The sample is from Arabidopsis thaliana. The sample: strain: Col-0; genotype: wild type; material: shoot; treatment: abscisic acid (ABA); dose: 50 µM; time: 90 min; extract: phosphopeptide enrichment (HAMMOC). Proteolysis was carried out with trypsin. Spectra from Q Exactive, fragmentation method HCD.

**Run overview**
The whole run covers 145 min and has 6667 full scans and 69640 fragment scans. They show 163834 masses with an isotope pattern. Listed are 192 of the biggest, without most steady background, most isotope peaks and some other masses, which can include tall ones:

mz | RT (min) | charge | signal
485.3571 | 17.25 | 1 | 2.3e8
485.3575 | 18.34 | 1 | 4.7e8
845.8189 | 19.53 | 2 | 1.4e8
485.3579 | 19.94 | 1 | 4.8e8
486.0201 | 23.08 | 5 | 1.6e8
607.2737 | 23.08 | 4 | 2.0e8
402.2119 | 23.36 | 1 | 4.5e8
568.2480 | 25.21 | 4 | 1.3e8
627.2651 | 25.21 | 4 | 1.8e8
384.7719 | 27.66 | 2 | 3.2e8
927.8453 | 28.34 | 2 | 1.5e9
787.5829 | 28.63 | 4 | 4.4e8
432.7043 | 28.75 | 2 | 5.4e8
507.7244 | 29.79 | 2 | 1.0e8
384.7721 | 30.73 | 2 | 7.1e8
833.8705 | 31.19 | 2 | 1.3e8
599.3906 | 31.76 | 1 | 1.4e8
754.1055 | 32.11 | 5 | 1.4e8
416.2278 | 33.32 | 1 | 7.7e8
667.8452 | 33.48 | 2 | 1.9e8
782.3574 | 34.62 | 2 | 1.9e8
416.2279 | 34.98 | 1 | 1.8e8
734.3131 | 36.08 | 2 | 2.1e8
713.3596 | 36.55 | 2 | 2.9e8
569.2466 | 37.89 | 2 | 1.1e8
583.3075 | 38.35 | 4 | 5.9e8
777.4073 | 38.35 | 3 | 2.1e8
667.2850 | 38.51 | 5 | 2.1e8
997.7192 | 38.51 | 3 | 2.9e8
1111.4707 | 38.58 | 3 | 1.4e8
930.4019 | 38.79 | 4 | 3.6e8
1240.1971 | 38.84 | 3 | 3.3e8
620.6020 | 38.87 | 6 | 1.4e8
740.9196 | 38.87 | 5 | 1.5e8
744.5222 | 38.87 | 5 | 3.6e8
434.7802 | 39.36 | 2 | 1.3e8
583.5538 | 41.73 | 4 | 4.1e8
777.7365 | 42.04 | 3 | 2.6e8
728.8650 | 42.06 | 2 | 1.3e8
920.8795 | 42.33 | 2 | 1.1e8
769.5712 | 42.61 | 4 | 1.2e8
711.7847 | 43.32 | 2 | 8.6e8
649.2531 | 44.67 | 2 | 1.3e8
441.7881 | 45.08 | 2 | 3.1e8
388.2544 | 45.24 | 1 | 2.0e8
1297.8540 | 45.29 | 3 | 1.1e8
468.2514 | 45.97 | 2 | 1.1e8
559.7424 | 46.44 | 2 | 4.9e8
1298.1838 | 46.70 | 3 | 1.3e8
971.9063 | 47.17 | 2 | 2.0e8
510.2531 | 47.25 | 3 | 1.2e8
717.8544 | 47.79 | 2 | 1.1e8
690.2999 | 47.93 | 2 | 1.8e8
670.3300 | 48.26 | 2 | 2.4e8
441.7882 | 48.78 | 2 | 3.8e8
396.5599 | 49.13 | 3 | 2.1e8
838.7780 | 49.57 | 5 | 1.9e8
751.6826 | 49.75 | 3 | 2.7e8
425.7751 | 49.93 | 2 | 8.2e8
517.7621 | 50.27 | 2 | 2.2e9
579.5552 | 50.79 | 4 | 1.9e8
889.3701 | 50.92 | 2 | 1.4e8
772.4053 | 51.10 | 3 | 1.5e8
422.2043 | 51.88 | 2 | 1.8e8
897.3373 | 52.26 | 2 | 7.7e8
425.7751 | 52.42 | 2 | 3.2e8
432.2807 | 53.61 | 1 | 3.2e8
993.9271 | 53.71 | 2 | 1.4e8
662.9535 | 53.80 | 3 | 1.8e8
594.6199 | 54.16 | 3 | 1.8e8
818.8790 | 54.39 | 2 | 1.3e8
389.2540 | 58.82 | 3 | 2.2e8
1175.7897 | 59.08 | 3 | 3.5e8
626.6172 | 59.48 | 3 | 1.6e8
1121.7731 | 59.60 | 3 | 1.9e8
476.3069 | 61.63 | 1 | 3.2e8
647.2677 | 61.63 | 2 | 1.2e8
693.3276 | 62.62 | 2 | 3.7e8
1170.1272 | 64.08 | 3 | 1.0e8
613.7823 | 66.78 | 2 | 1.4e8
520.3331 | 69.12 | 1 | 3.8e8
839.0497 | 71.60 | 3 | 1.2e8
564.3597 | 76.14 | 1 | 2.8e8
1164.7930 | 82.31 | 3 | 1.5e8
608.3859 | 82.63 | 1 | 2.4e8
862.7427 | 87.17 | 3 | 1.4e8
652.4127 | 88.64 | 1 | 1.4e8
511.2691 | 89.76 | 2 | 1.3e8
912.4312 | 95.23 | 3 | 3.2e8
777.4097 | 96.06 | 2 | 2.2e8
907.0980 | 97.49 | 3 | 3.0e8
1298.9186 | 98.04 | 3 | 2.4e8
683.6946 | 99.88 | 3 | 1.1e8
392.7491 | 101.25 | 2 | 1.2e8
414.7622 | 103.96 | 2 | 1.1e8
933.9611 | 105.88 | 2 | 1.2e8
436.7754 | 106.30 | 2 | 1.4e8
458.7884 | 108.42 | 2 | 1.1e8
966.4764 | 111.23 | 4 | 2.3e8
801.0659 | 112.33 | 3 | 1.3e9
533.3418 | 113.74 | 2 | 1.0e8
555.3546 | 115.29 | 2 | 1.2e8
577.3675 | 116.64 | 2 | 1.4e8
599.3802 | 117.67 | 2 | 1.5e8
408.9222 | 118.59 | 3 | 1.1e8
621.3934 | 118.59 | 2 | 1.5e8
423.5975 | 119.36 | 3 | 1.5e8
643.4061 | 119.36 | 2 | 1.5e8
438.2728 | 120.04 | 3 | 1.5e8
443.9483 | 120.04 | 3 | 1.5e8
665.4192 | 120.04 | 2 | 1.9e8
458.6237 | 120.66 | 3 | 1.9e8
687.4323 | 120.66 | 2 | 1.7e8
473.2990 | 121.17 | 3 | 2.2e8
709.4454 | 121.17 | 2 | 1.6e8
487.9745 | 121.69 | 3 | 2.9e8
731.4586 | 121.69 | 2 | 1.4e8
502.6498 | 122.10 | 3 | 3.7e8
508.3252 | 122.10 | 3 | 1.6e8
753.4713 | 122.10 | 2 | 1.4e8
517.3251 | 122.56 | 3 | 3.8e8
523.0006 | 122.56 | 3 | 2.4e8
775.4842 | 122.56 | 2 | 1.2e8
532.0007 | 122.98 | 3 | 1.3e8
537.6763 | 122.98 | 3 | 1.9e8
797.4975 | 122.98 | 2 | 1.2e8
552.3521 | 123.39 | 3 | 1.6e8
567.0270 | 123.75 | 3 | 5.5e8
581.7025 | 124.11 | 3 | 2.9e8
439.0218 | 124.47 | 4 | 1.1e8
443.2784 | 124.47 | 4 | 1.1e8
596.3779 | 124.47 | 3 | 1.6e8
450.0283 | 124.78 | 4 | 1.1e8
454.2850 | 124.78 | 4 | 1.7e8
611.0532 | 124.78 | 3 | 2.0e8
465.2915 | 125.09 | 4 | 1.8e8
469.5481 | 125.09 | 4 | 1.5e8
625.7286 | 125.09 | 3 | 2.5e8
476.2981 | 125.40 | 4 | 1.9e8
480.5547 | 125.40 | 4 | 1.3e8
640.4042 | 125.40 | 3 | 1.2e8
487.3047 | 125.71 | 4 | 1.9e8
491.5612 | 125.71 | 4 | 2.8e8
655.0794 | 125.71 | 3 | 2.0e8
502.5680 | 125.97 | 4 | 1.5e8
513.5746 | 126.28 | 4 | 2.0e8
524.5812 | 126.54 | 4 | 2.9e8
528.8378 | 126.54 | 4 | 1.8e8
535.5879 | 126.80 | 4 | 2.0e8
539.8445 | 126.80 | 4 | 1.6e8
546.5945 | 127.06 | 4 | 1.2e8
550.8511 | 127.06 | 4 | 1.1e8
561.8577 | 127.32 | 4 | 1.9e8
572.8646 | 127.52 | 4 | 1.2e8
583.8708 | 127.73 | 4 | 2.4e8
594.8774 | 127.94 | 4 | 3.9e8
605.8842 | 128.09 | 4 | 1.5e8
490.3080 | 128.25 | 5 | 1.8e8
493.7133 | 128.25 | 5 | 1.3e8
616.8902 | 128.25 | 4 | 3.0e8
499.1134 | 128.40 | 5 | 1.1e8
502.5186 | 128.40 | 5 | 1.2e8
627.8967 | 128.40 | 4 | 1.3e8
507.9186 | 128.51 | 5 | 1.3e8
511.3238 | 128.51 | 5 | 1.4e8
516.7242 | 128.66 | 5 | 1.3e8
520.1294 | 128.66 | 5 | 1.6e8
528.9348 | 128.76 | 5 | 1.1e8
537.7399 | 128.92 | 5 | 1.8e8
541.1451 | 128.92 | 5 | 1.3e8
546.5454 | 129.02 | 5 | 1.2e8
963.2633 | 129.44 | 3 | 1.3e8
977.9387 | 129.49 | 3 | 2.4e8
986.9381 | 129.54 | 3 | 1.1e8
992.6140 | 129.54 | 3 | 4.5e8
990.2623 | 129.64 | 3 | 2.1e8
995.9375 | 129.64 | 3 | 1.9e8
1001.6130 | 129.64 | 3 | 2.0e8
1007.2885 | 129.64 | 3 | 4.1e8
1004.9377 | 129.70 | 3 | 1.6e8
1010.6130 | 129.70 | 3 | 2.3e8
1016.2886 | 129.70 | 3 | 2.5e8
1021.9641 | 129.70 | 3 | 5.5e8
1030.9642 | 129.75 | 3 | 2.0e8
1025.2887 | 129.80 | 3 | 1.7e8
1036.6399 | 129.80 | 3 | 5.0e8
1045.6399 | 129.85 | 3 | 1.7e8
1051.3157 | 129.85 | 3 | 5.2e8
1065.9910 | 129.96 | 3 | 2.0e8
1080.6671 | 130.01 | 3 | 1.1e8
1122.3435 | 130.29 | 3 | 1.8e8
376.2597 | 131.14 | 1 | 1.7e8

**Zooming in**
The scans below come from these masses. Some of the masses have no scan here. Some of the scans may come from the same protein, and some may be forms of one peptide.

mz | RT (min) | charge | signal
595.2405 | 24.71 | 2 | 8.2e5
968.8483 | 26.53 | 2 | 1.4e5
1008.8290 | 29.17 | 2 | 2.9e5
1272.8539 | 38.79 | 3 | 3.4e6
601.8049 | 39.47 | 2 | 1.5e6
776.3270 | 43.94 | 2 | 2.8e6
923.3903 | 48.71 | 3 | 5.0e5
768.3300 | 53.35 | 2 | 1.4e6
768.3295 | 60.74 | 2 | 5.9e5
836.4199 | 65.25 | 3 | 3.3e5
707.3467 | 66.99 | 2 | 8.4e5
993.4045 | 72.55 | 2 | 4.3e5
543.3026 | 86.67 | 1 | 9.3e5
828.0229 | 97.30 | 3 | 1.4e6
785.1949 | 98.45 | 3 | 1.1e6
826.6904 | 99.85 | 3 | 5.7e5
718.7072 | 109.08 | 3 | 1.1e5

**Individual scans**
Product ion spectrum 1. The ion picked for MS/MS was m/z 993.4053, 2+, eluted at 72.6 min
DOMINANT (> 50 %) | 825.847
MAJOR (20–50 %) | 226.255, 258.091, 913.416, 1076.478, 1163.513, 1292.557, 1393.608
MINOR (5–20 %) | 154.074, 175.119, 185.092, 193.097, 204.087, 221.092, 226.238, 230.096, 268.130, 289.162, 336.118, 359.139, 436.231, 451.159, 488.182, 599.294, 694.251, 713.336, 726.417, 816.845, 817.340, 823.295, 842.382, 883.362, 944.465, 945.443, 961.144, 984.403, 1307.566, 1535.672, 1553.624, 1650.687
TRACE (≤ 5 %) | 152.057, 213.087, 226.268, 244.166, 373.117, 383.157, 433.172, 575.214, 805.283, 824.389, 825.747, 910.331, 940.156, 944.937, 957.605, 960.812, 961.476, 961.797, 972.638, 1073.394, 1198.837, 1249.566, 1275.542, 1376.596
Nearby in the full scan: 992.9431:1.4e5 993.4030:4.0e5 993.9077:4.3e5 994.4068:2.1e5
Likeliest peptide: GYDPC[Carbamidomethyl]TESYAENYFNR
Match probability: 99%
Explained peaks: y1 175.119 | y2 289.162 | y3 436.231 | y4 599.294 | y5 713.336 | y6 842.382 | y7 913.416 | y8 1076.478 | y9 1163.513 | y10 1292.557 | y11 1393.608 | y12 1553.624 | y13 1650.687 | y13++ 825.847 | y14++ 883.362 | b2 221.092 | b3 336.118 | b4 433.172 | b6 694.251 | b7 823.295 | b8 910.331 | b9 1073.394 | y10-NH3 1275.542 | y13-H2O++ 816.845 | y13-NH3++ 817.340 | b7-H2O 805.283 | a2 193.097 | p-H2O++ 984.403 | internal DP-CO 185.092 | internal DP 213.087 | internal PC[Carbamidomethyl]-CO 230.096 | internal PC[Carbamidomethyl] 258.091 | internal PC[Carbamidomethyl]T 359.139 | internal DPC[Carbamidomethyl] 373.117 | internal PC[Carbamidomethyl]TE 488.182 | internal PC[Carbamidomethyl]TES 575.214

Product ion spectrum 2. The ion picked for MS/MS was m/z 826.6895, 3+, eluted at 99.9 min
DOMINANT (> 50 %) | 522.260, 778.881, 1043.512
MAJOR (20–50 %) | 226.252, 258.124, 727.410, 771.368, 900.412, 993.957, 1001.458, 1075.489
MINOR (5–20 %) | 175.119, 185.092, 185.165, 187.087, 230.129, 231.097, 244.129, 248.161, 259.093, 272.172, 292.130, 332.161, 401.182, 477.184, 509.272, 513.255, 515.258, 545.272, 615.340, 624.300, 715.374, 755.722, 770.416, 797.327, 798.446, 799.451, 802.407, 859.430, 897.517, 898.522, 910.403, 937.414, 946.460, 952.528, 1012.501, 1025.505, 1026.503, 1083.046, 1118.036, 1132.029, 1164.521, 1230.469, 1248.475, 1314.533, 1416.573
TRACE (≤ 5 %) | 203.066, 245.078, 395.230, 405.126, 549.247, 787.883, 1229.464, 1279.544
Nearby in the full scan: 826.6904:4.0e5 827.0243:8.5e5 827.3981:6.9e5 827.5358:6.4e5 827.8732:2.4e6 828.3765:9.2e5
Likeliest peptide: AWYQTM[Oxidation]ISDSDYTEFDNFTK
Match probability: 99%
Explained peaks: y2 248.161 | y3 395.230 | y4 509.272 | y5 624.300 | y6 771.368 | y7 900.412 | y8 1001.458 | y9 1164.521 | y10 1279.544 | b2 258.124 | b4 549.247 | b6 797.327 | b11 1314.533 | a2 230.129 | internal SDSD 405.126

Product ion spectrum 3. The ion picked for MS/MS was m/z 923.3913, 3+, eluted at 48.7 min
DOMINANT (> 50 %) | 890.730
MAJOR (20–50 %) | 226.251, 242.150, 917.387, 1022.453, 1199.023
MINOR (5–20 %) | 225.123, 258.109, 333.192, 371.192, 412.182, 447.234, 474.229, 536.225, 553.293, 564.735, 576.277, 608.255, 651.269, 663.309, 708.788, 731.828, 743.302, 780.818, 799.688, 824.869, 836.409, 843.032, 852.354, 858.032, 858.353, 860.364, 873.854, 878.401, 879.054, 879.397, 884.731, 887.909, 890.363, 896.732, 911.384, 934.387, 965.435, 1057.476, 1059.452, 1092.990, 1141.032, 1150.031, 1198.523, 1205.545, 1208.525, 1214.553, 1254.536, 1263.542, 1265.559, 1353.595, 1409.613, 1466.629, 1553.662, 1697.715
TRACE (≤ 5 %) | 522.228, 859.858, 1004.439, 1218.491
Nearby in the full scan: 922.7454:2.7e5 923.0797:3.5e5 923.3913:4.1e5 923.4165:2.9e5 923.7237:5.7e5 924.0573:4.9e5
Likeliest peptide: VPMRS[Phospho]PADHGSSGGSGWGSSQSEGGWK
Match probability: 99%
Explained peaks: y2 333.192 | y4 447.234 | y5 576.277 | y6 663.309 | y8 878.401 | y9 965.435 | y10 1022.453 | y11 1208.525 | y12 1265.559 | y14 1409.613 | y15 1466.629 | y16 1553.662 | y18 1697.715 | y22++ 1059.452 | y26+++ 890.363 | b5 651.269 | b8 934.387 | b9++ 536.225 | b10++ 564.735 | b11++ 608.255 | b14++ 708.788 | b16++ 780.818 | b17++ 873.854 | b25++ 1218.491 | y10-H2O 1004.439 | b5-H3PO4 553.293 | b8-H3PO4 836.409 | b15-H2O++ 743.302 | b16-H3PO4++ 731.828 | b17-H3PO4++ 824.869 | p-H3PO4+++ 890.730 | p-H2O+++ 917.387

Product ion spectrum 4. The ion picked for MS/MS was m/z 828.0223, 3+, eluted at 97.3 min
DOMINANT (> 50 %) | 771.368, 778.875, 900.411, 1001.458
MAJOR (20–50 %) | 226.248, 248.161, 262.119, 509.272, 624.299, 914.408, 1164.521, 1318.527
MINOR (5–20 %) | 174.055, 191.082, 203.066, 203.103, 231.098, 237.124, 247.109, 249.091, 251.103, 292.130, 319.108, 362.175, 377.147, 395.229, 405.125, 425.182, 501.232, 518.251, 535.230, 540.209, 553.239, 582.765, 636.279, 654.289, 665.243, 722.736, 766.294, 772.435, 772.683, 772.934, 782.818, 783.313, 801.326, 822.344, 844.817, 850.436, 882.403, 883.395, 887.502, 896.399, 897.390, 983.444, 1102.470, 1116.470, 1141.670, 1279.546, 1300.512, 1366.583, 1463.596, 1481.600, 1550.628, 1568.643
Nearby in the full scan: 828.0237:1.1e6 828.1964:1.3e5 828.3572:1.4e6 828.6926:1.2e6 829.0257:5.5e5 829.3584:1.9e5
Compared with scan 2, this peptide measures about 4.00 Da heavier. Shared peaks include that scan's y2, y3, y4, y5, y6, y7, y9 and y10. Moved by the same mass: that scan's b2 to 262.119, b4 to 553.239, b6 to 801.326, b11 to 1318.527.
Likeliest peptide: AW[Trp->Kynurenin]YQTM[Oxidation]ISDSDYTEFDNFTK
Match probability: 90%
Explained peaks: y2 248.161 | y3 395.229 | y4 509.272 | y5 624.299 | y6 771.368 | y7 900.411 | y8++ 501.232 | y9 1164.521 | y9++ 582.765 | y10 1279.546 | y11 1366.583 | y13 1568.643 | b2 262.119 | b3 425.182 | b4 553.239 | b5 654.289 | b6 801.326 | b7 914.408 | b9 1116.470 | b11 1318.527 | b12 1481.600 | y7-H2O 882.403 | y13-H2O 1550.628 | b4-H2O 535.230 | b5-H2O 636.279 | b6-H2O 783.313 | b7-H2O 896.399 | b7-NH3 897.390 | b11-H2O 1300.512 | p-NH3+++ 822.344 | internal SD 203.066 | internal TE-CO 203.103 | internal TE 231.098 | internal TM[Oxidation] 249.091 | internal YQ 292.130 | internal TM[Oxidation]I 362.175 | internal QTM[Oxidation] 377.147 | internal SDSD 405.125 | internal YQTM[Oxidation] 540.209

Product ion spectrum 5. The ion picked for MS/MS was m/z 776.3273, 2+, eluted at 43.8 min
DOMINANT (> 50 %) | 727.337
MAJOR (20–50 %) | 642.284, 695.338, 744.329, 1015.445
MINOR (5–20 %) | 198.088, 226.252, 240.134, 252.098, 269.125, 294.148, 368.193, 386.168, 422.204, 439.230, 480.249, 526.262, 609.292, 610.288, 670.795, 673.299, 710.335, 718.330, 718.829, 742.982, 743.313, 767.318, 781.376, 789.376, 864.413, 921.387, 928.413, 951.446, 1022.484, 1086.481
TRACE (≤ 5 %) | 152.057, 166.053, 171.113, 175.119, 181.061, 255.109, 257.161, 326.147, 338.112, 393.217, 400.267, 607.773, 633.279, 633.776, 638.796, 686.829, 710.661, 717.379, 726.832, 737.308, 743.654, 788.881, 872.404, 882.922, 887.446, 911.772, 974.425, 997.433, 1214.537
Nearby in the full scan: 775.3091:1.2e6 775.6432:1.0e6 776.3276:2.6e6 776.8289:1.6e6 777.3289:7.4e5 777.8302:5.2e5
Likeliest peptide: LGS[Phospho]QASM[Oxidation]ATESVM[Oxidation]K
Match probability: 99%
Explained peaks: y2 294.148 | y3 393.217 | y4 480.249 | y5 609.292 | y6 710.335 | y7 781.376 | y8 928.413 | y9 1015.445 | y10 1086.481 | y11 1214.537 | y11++ 607.773 | b2 171.113 | b3 338.112 | y7-CH4SO 717.379 | y8-CH4SO 864.413 | y9-CH4SO 951.446 | y9-H2O 997.433 | y10-CH4SO 1022.484 | y12-H3PO4++ 642.284 | y13-H3PO4++ 670.795 | b3-H3PO4 240.134 | b4-H3PO4 368.193 | b5-H3PO4 439.230 | b6-H3PO4 526.262 | b7-H3PO4 673.299 | b8-H3PO4 744.329 | b10-H3PO4 974.425 | p-H3PO4++ 727.337 | p-H2O++ 767.318

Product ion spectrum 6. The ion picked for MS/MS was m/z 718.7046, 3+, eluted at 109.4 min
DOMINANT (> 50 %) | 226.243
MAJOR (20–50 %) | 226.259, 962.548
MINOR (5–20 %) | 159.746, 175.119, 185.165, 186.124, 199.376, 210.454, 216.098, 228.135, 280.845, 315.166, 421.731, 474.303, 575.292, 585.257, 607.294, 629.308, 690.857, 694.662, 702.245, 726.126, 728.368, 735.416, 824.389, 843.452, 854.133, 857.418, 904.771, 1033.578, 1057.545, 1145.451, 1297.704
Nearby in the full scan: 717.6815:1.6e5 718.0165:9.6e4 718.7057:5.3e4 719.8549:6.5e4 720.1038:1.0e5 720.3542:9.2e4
Likeliest peptide: SQVAGWVETYAGGLNFVTVR
Match probability: 99%
Explained peaks: y1 175.119 | y4 474.303 | y6 735.416 | y9 962.548 | y10 1033.578 | b2 216.098 | b3 315.166 | b6 629.308 | b7 728.368 | b8 857.418 | internal VAG 228.135

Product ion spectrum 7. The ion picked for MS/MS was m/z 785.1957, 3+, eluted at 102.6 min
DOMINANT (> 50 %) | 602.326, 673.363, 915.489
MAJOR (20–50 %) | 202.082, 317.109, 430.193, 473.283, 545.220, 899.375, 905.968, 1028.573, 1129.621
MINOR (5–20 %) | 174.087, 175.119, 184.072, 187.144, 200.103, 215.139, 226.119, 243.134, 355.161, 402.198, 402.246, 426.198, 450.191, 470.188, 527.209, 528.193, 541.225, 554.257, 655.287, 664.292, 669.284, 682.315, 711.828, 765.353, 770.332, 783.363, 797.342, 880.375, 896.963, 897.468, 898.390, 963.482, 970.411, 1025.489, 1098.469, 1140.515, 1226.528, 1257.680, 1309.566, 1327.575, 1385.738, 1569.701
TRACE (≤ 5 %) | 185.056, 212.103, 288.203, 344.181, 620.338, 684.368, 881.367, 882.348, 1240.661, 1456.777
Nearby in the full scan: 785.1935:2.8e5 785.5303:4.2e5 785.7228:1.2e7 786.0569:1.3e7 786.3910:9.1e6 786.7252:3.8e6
Likeliest peptide: no confident match
Seems to contain ions of: NSDIDPQEAQQTLEIAEANLR/3 at m/z 785.72, with y1 175.119 | b2 202.082 | y2 288.203 | b3 317.109 | y3 402.246 | b4 430.193 | y4 473.283 | b5 545.220 | y5 602.326 | y6 673.363 | b7 770.332 | b8 899.375 | y8 915.489 | b9 970.411 | y9 1028.573 | b10 1098.469 | y10 1129.621 | b11 1226.528 | y11 1257.680 | b12 1327.575 | y12 1385.738 | y13 1456.777 | b14 1569.701

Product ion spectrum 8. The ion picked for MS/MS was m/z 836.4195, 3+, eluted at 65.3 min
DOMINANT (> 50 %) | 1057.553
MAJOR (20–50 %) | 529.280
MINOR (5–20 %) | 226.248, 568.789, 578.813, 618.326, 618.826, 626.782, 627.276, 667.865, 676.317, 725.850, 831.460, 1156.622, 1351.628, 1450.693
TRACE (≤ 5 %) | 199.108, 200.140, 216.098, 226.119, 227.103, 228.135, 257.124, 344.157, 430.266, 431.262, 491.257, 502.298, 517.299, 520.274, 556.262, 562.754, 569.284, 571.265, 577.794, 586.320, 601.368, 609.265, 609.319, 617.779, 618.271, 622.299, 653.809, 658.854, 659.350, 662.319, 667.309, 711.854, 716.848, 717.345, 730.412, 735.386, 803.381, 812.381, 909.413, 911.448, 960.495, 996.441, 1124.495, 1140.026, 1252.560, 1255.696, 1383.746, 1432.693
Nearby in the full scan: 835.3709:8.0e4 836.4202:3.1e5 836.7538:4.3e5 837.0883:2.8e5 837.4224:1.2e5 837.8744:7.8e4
Likeliest peptide: KTSLSS[Phospho]PQSQQVVPETEVAGQVK
Match probability: 95%
Explained peaks: y4 431.262 | y5 502.298 | y6 601.368 | y7 730.412 | y8 831.460 | y9 960.495 | y10 1057.553 | y10++ 529.280 | y11 1156.622 | y11++ 578.813 | y12 1255.696 | y13 1383.746 | b4 430.266 | b5 517.299 | b8 909.413 | b9 996.441 | b10 1124.495 | b10++ 562.754 | b11 1252.560 | b11++ 626.782 | b12 1351.628 | b12++ 676.317 | b13 1450.693 | b13++ 725.850 | y10-H2O++ 520.274 | b6-H3PO4 586.320 | b11-H3PO4++ 577.794 | b11-H2O++ 617.779 | b11-NH3++ 618.271 | b12-H2O++ 667.309 | b13-H2O 1432.693 | b13-H2O++ 716.848 | b13-NH3++ 717.345 | internal PE-CO 199.108 | internal QV-CO 200.140 | internal QS 216.098 | internal PQ 226.119 | internal PE 227.103 | internal QV 228.135 | internal QQ 257.124 | internal QSQ 344.157 | internal PETEV 556.262

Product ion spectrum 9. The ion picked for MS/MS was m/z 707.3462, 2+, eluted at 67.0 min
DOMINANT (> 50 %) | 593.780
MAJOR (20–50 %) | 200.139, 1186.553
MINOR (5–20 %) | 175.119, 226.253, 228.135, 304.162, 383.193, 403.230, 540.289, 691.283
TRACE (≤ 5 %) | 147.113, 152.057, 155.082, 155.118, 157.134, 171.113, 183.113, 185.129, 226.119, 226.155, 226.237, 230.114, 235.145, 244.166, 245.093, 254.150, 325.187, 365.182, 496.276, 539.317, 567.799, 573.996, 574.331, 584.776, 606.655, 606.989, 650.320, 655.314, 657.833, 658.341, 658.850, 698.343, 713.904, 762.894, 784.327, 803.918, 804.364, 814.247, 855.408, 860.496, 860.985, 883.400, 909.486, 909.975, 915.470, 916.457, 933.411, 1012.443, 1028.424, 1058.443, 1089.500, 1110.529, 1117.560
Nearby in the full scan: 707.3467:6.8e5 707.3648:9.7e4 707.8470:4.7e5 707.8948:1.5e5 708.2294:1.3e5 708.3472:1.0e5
Likeliest peptide: NLPGVELC[Trioxidation]HVER
Match probability: 90%
Explained peaks: y1 175.119 | y2 304.162 | y3 403.230 | y4 540.289 | y5 691.283 | y6 804.364 | y7 933.411 | y9 1089.500 | y10 1186.553 | y10++ 593.780 | y11++ 650.320 | b2 228.135 | b3 325.187 | b10 1110.529 | y10-H2O++ 584.776 | b4-NH3 365.182 | a2 200.139 | p-H2O++ 698.343 | internal PG 155.082 | internal PGV 254.150 | internal PGVE 383.193 | internal PGVEL 496.276

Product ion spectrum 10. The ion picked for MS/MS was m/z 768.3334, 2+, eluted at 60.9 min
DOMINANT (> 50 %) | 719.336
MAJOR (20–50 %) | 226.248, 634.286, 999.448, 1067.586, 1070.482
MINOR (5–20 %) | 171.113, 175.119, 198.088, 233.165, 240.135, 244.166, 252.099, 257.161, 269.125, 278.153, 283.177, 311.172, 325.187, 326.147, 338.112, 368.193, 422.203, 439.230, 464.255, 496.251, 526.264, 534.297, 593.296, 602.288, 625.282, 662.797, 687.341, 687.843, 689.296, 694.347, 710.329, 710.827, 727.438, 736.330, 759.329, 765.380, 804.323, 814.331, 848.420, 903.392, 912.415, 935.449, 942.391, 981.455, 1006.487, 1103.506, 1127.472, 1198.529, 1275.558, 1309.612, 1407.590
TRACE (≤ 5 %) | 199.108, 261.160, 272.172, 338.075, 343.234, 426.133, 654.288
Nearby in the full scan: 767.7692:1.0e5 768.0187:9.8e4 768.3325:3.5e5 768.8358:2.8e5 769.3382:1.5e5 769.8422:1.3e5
Compared with scan 5, this peptide measures about 15.99 Da lighter. Shared peaks include scan 5's b2 and b3. Moved by the same mass: scan 5's y2 to 278.153, y4 to 464.255, y5 to 593.296, y6 to 694.347, y7 to 765.380.
Likeliest peptide: LGS[Phospho]QASM[Oxidation]ATESVMK
Match probability: 90%
Explained peaks: y2 278.153 | y4 464.255 | y5 593.296 | y6 694.347 | y7 765.380 | y8 912.415 | y9 999.448 | y10 1070.482 | y11 1198.529 | b2 171.113 | b3 338.112 | y8-CH4SO 848.420 | y9-CH4SO 935.449 | y10-CH4SO 1006.487 | y12-H3PO4++ 634.286 | y13-H3PO4++ 662.797 | b3-H3PO4 240.135 | b4-H3PO4 368.193 | b5-H3PO4 439.230 | b6-H3PO4 526.264 | p-H3PO4++ 719.336 | p-CH4SO++ 736.330 | p-H2O++ 759.329

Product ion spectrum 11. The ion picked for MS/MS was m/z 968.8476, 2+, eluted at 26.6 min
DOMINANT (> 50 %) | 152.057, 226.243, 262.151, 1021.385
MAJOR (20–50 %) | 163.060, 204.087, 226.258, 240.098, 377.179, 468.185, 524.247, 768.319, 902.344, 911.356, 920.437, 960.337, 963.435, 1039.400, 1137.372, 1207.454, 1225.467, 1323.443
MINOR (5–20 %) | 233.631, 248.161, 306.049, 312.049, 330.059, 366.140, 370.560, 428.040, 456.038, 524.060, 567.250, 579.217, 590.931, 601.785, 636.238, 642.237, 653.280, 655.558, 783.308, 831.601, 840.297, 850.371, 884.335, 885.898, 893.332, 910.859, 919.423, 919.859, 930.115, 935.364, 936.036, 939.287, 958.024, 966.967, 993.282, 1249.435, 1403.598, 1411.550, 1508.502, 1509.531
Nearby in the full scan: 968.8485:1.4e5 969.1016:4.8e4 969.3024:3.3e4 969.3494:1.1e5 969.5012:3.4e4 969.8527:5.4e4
Likeliest peptide: EQGNGQGES[Phospho]SDDEFDSR
Match probability: 60%
Alternatives: EQGNGQGESS[Phospho]DDEFDSR 35%
Explained peaks (top candidate): y2 262.151 | y3 377.179 | y4 524.247 | y5 653.280 | y6 768.319 | y9 1137.372 | y11 1323.443 | y13 1508.502 | y15++ 840.297 | y9-H3PO4 1039.400 | y11-H3PO4 1225.467 | b2-H2O 240.098 | b5-H2O 468.185 | p-H3PO4++ 919.859 | p-NH3++ 960.337

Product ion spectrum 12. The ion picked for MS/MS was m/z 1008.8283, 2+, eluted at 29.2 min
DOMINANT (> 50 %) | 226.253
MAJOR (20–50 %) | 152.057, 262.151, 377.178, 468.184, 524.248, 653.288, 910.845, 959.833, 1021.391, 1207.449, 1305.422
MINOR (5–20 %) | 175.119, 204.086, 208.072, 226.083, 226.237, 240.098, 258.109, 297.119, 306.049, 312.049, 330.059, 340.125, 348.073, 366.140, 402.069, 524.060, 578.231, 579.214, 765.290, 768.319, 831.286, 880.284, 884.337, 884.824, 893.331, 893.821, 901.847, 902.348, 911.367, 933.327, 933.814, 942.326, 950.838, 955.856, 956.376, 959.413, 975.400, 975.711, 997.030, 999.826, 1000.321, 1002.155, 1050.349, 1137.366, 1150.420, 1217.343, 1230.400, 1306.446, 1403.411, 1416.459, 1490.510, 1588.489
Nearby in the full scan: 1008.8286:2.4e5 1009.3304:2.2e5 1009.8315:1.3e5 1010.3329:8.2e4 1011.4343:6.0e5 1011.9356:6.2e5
Likeliest peptide: EQGNGQGES[Phospho]S[Phospho]DDEFDSR
Match probability: 99%
Explained peaks: y1 175.119 | y2 262.151 | y3 377.178 | y4 524.248 | y5 653.288 | y6 768.319 | y8 1050.349 | y9 1217.343 | y11 1403.411 | y13 1588.489 | y15++ 880.284 | b2 258.109 | y11-H3PO4 1305.422 | y13-H3PO4 1490.510 | y15-H3PO4++ 831.286 | b2-H2O 240.098 | b3-H2O 297.119 | b5-H2O 468.184 | p-H3PO4++ 959.833 | p-H2O++ 999.826 | p-NH3++ 1000.321

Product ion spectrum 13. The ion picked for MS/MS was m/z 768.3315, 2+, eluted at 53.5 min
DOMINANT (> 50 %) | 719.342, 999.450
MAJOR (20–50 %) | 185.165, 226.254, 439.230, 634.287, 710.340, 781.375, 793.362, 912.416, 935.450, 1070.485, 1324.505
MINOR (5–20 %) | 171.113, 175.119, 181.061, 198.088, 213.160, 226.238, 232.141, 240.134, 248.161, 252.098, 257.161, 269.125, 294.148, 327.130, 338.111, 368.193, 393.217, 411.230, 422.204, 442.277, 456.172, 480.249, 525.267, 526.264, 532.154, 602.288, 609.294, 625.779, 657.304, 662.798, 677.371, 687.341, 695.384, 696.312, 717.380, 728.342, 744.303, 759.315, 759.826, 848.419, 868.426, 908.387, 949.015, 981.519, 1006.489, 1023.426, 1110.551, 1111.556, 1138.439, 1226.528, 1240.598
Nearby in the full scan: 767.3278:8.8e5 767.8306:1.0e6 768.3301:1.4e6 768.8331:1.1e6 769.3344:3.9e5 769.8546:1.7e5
The same precursor as scan 10, but 7 min earlier. A modification may sit on another residue here, which would move the fragments between the two sites. The peaks in common include that scan's b2, b3, y8, y9 and y10.
Likeliest peptide: LGS[Phospho]QASMATESVM[Oxidation]K
Match probability: 99%
Explained peaks: y2 294.148 | y3 393.217 | y4 480.249 | y5 609.294 | y6 710.340 | y7 781.375 | y8 912.416 | y9 999.450 | y10 1070.485 | b2 171.113 | b3 338.111 | y7-CH4SO 717.380 | y8-CH4SO 848.419 | y9-CH4SO 935.450 | y10-CH4SO 1006.489 | y12-H3PO4++ 634.287 | y13-H3PO4++ 662.798 | b3-H3PO4 240.134 | b4-H3PO4 368.193 | b5-H3PO4 439.230 | b6-H3PO4 526.264 | b7-H3PO4 657.304 | b8-H3PO4 728.342 | p-H3PO4++ 719.342

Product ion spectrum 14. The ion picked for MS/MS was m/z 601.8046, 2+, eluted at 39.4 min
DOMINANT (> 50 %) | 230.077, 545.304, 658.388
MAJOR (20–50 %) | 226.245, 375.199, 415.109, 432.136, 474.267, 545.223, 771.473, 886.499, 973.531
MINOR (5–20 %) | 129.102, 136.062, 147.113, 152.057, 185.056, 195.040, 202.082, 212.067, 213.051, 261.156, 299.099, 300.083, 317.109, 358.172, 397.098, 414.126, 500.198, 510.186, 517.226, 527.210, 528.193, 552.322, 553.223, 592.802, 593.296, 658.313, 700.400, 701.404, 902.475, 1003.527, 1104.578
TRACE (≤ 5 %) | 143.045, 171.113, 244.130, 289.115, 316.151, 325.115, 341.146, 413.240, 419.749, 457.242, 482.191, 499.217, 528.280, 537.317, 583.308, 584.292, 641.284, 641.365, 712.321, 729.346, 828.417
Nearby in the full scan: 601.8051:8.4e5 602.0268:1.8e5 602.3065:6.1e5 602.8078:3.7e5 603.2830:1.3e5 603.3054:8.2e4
Likeliest peptide: DNSDIIAVNNK
Match probability: 99%
Explained peaks: y1 147.113 | y2 261.156 | y3 375.199 | y4 474.267 | y5 545.304 | y6 658.388 | y7 771.473 | y8 886.499 | y9 973.531 | b2 230.077 | b3 317.109 | b4 432.136 | b5 545.223 | b7 729.346 | b8 828.417 | y1-H2O 129.102 | y2-NH3 244.130 | y3-NH3 358.172 | y4-NH3 457.242 | y5-NH3 528.280 | y6-NH3 641.365 | b2-H2O 212.067 | b2-NH3 213.051 | b3-H2O 299.099 | b3-NH3 300.083 | b4-H2O 414.126 | b4-NH3 415.109 | b5-H2O 527.210 | b5-NH3 528.193 | b6-NH3 641.284 | b7-NH3 712.321 | a2 202.082 | a3 289.115 | a5 517.226 | p-H2O++ 592.802 | p-NH3++ 593.296 | internal AV 171.113 | internal SDI 316.151 | internal DIIA 413.240

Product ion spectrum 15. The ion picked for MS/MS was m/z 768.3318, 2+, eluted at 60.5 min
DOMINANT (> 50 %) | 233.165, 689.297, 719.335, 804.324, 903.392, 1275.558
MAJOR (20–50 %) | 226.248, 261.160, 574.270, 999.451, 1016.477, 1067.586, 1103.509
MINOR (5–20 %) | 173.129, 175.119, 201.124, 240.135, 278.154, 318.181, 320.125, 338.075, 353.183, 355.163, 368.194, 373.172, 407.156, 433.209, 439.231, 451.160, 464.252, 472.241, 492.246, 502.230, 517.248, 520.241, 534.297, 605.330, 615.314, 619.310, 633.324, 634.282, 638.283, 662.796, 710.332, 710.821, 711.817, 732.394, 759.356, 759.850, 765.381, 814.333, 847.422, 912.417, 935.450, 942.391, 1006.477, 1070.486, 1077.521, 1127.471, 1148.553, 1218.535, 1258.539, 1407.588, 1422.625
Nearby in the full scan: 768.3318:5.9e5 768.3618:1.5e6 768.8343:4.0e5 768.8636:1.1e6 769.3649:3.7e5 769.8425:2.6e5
Same precursor as scan 13, but 7 min later. A modification may sit on another residue here, which would move the fragments between the two sites. Shared peaks include that scan's y8, y9 and y10.
Likeliest peptide: LGS[Phospho]QASM[Oxidation]ATESVMK
Match probability: 99%
Explained peaks: y2 278.154 | y4 464.252 | y7 765.381 | y8 912.417 | y9 999.451 | y10 1070.486 | y9-CH4SO 935.450 | y12-H3PO4++ 634.282 | y13-H3PO4++ 662.796 | b3-H3PO4 240.135 | b4-H3PO4 368.194 | b5-H3PO4 439.231 | p-H3PO4++ 719.335

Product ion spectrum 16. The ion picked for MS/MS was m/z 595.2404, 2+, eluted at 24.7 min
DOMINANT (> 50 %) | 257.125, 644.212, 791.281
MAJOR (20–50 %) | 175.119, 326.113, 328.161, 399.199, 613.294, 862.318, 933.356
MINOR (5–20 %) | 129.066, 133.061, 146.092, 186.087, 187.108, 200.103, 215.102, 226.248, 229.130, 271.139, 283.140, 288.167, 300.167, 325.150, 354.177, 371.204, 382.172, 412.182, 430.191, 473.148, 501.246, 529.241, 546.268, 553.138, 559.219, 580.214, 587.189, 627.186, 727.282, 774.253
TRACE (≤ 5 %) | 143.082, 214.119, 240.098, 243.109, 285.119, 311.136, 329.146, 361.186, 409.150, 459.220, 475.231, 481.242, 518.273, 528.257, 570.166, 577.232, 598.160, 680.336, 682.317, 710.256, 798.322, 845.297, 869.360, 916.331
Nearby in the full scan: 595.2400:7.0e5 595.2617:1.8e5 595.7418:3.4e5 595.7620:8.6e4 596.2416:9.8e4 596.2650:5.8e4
Likeliest peptide: AGQAAFGNM[Oxidation]C[Trioxidation]R
Match probability: 90%
Explained peaks: y1 175.119 | y2 326.113 | y3 473.148 | y4 587.189 | y5 644.212 | y6 791.281 | y7 862.318 | y8 933.356 | b2 129.066 | b3 257.125 | b4 328.161 | b5 399.199 | b6 546.268 | y3-CH4SO 409.150 | y4-NH3 570.166 | y5-CH4SO 580.214 | y5-NH3 627.186 | y6-CH4SO 727.282 | y6-NH3 774.253 | y7-CH4SO 798.322 | y7-NH3 845.297 | y8-CH4SO 869.360 | y8-NH3 916.331 | b3-NH3 240.098 | b4-NH3 311.136 | b5-NH3 382.172 | b6-H2O 528.257 | b6-NH3 529.241 | a3 229.130 | a4 300.167 | a5 371.204 | a6 518.273 | internal AA 143.082 | internal GQ 186.087 | internal QA 200.103 | internal QAA 271.139

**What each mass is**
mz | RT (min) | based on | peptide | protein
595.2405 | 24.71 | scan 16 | AGQAAFGNM[Oxidation]C[Trioxidation]R | RPL4D (or a close relative)
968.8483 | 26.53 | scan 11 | EQGNGQGES[Phospho]SDDEFDSR (site uncertain) | SPT6
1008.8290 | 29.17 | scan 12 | EQGNGQGES[Phospho]S[Phospho]DDEFDSR | SPT6
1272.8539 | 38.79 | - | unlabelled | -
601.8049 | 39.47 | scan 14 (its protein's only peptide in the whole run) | DNSDIIAVNNK | TRAPPC12 (rests on one peptide)
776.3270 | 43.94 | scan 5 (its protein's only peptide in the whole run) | LGS[Phospho]QASM[Oxidation]ATESVM[Oxidation]K | DEGP7 (rests on one peptide)
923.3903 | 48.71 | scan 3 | VPMRS[Phospho]PADHGSSGGSGWGSSQSEGGWK | SPT6
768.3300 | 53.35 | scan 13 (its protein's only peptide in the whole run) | LGS[Phospho]QASMATESVM[Oxidation]K | DEGP7 (rests on one peptide)
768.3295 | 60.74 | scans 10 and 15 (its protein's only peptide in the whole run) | LGS[Phospho]QASM[Oxidation]ATESVMK | DEGP7 (rests on one peptide)
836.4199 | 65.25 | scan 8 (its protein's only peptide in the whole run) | KTSLSS[Phospho]PQSQQVVPETEVAGQVK | ATG5 (rests on one peptide)
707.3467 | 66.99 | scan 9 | NLPGVELC[Trioxidation]HVER | RPL4D (or a close relative)
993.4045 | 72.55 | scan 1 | GYDPC[Carbamidomethyl]TESYAENYFNR | SCPL35
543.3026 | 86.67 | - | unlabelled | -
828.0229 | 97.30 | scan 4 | AW[Trp->Kynurenin]YQTM[Oxidation]ISDSDYTEFDNFTK | RPL4D
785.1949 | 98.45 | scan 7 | unlabelled | -
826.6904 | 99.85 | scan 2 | AWYQTM[Oxidation]ISDSDYTEFDNFTK | RPL4D
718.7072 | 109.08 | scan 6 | SQVAGWVETYAGGLNFVTVR | SCPL35

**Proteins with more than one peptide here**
- Scans 1 and 6: 2 peptides of Serine carboxypeptidase-like 35 (SCPL35, Q9LEY1). These scans cover residues 327-342 and 429-448 of its 480 residues.
- Scans 2, 4, 9 and 16: 3 peptides of Large ribosomal subunit protein uL4y (RPL4D, P49691). These scans cover residues 93-103, 230-241 and 382-401 of its 407 residues. 2 of the peptides could also come from a close relative.
- Scans 3, 11 and 12: 2 peptides of Transcription elongation factor SPT6 homolog (SPT6, A8MS85). These scans cover residues 118-134 and 1428-1454 of its 1647 residues.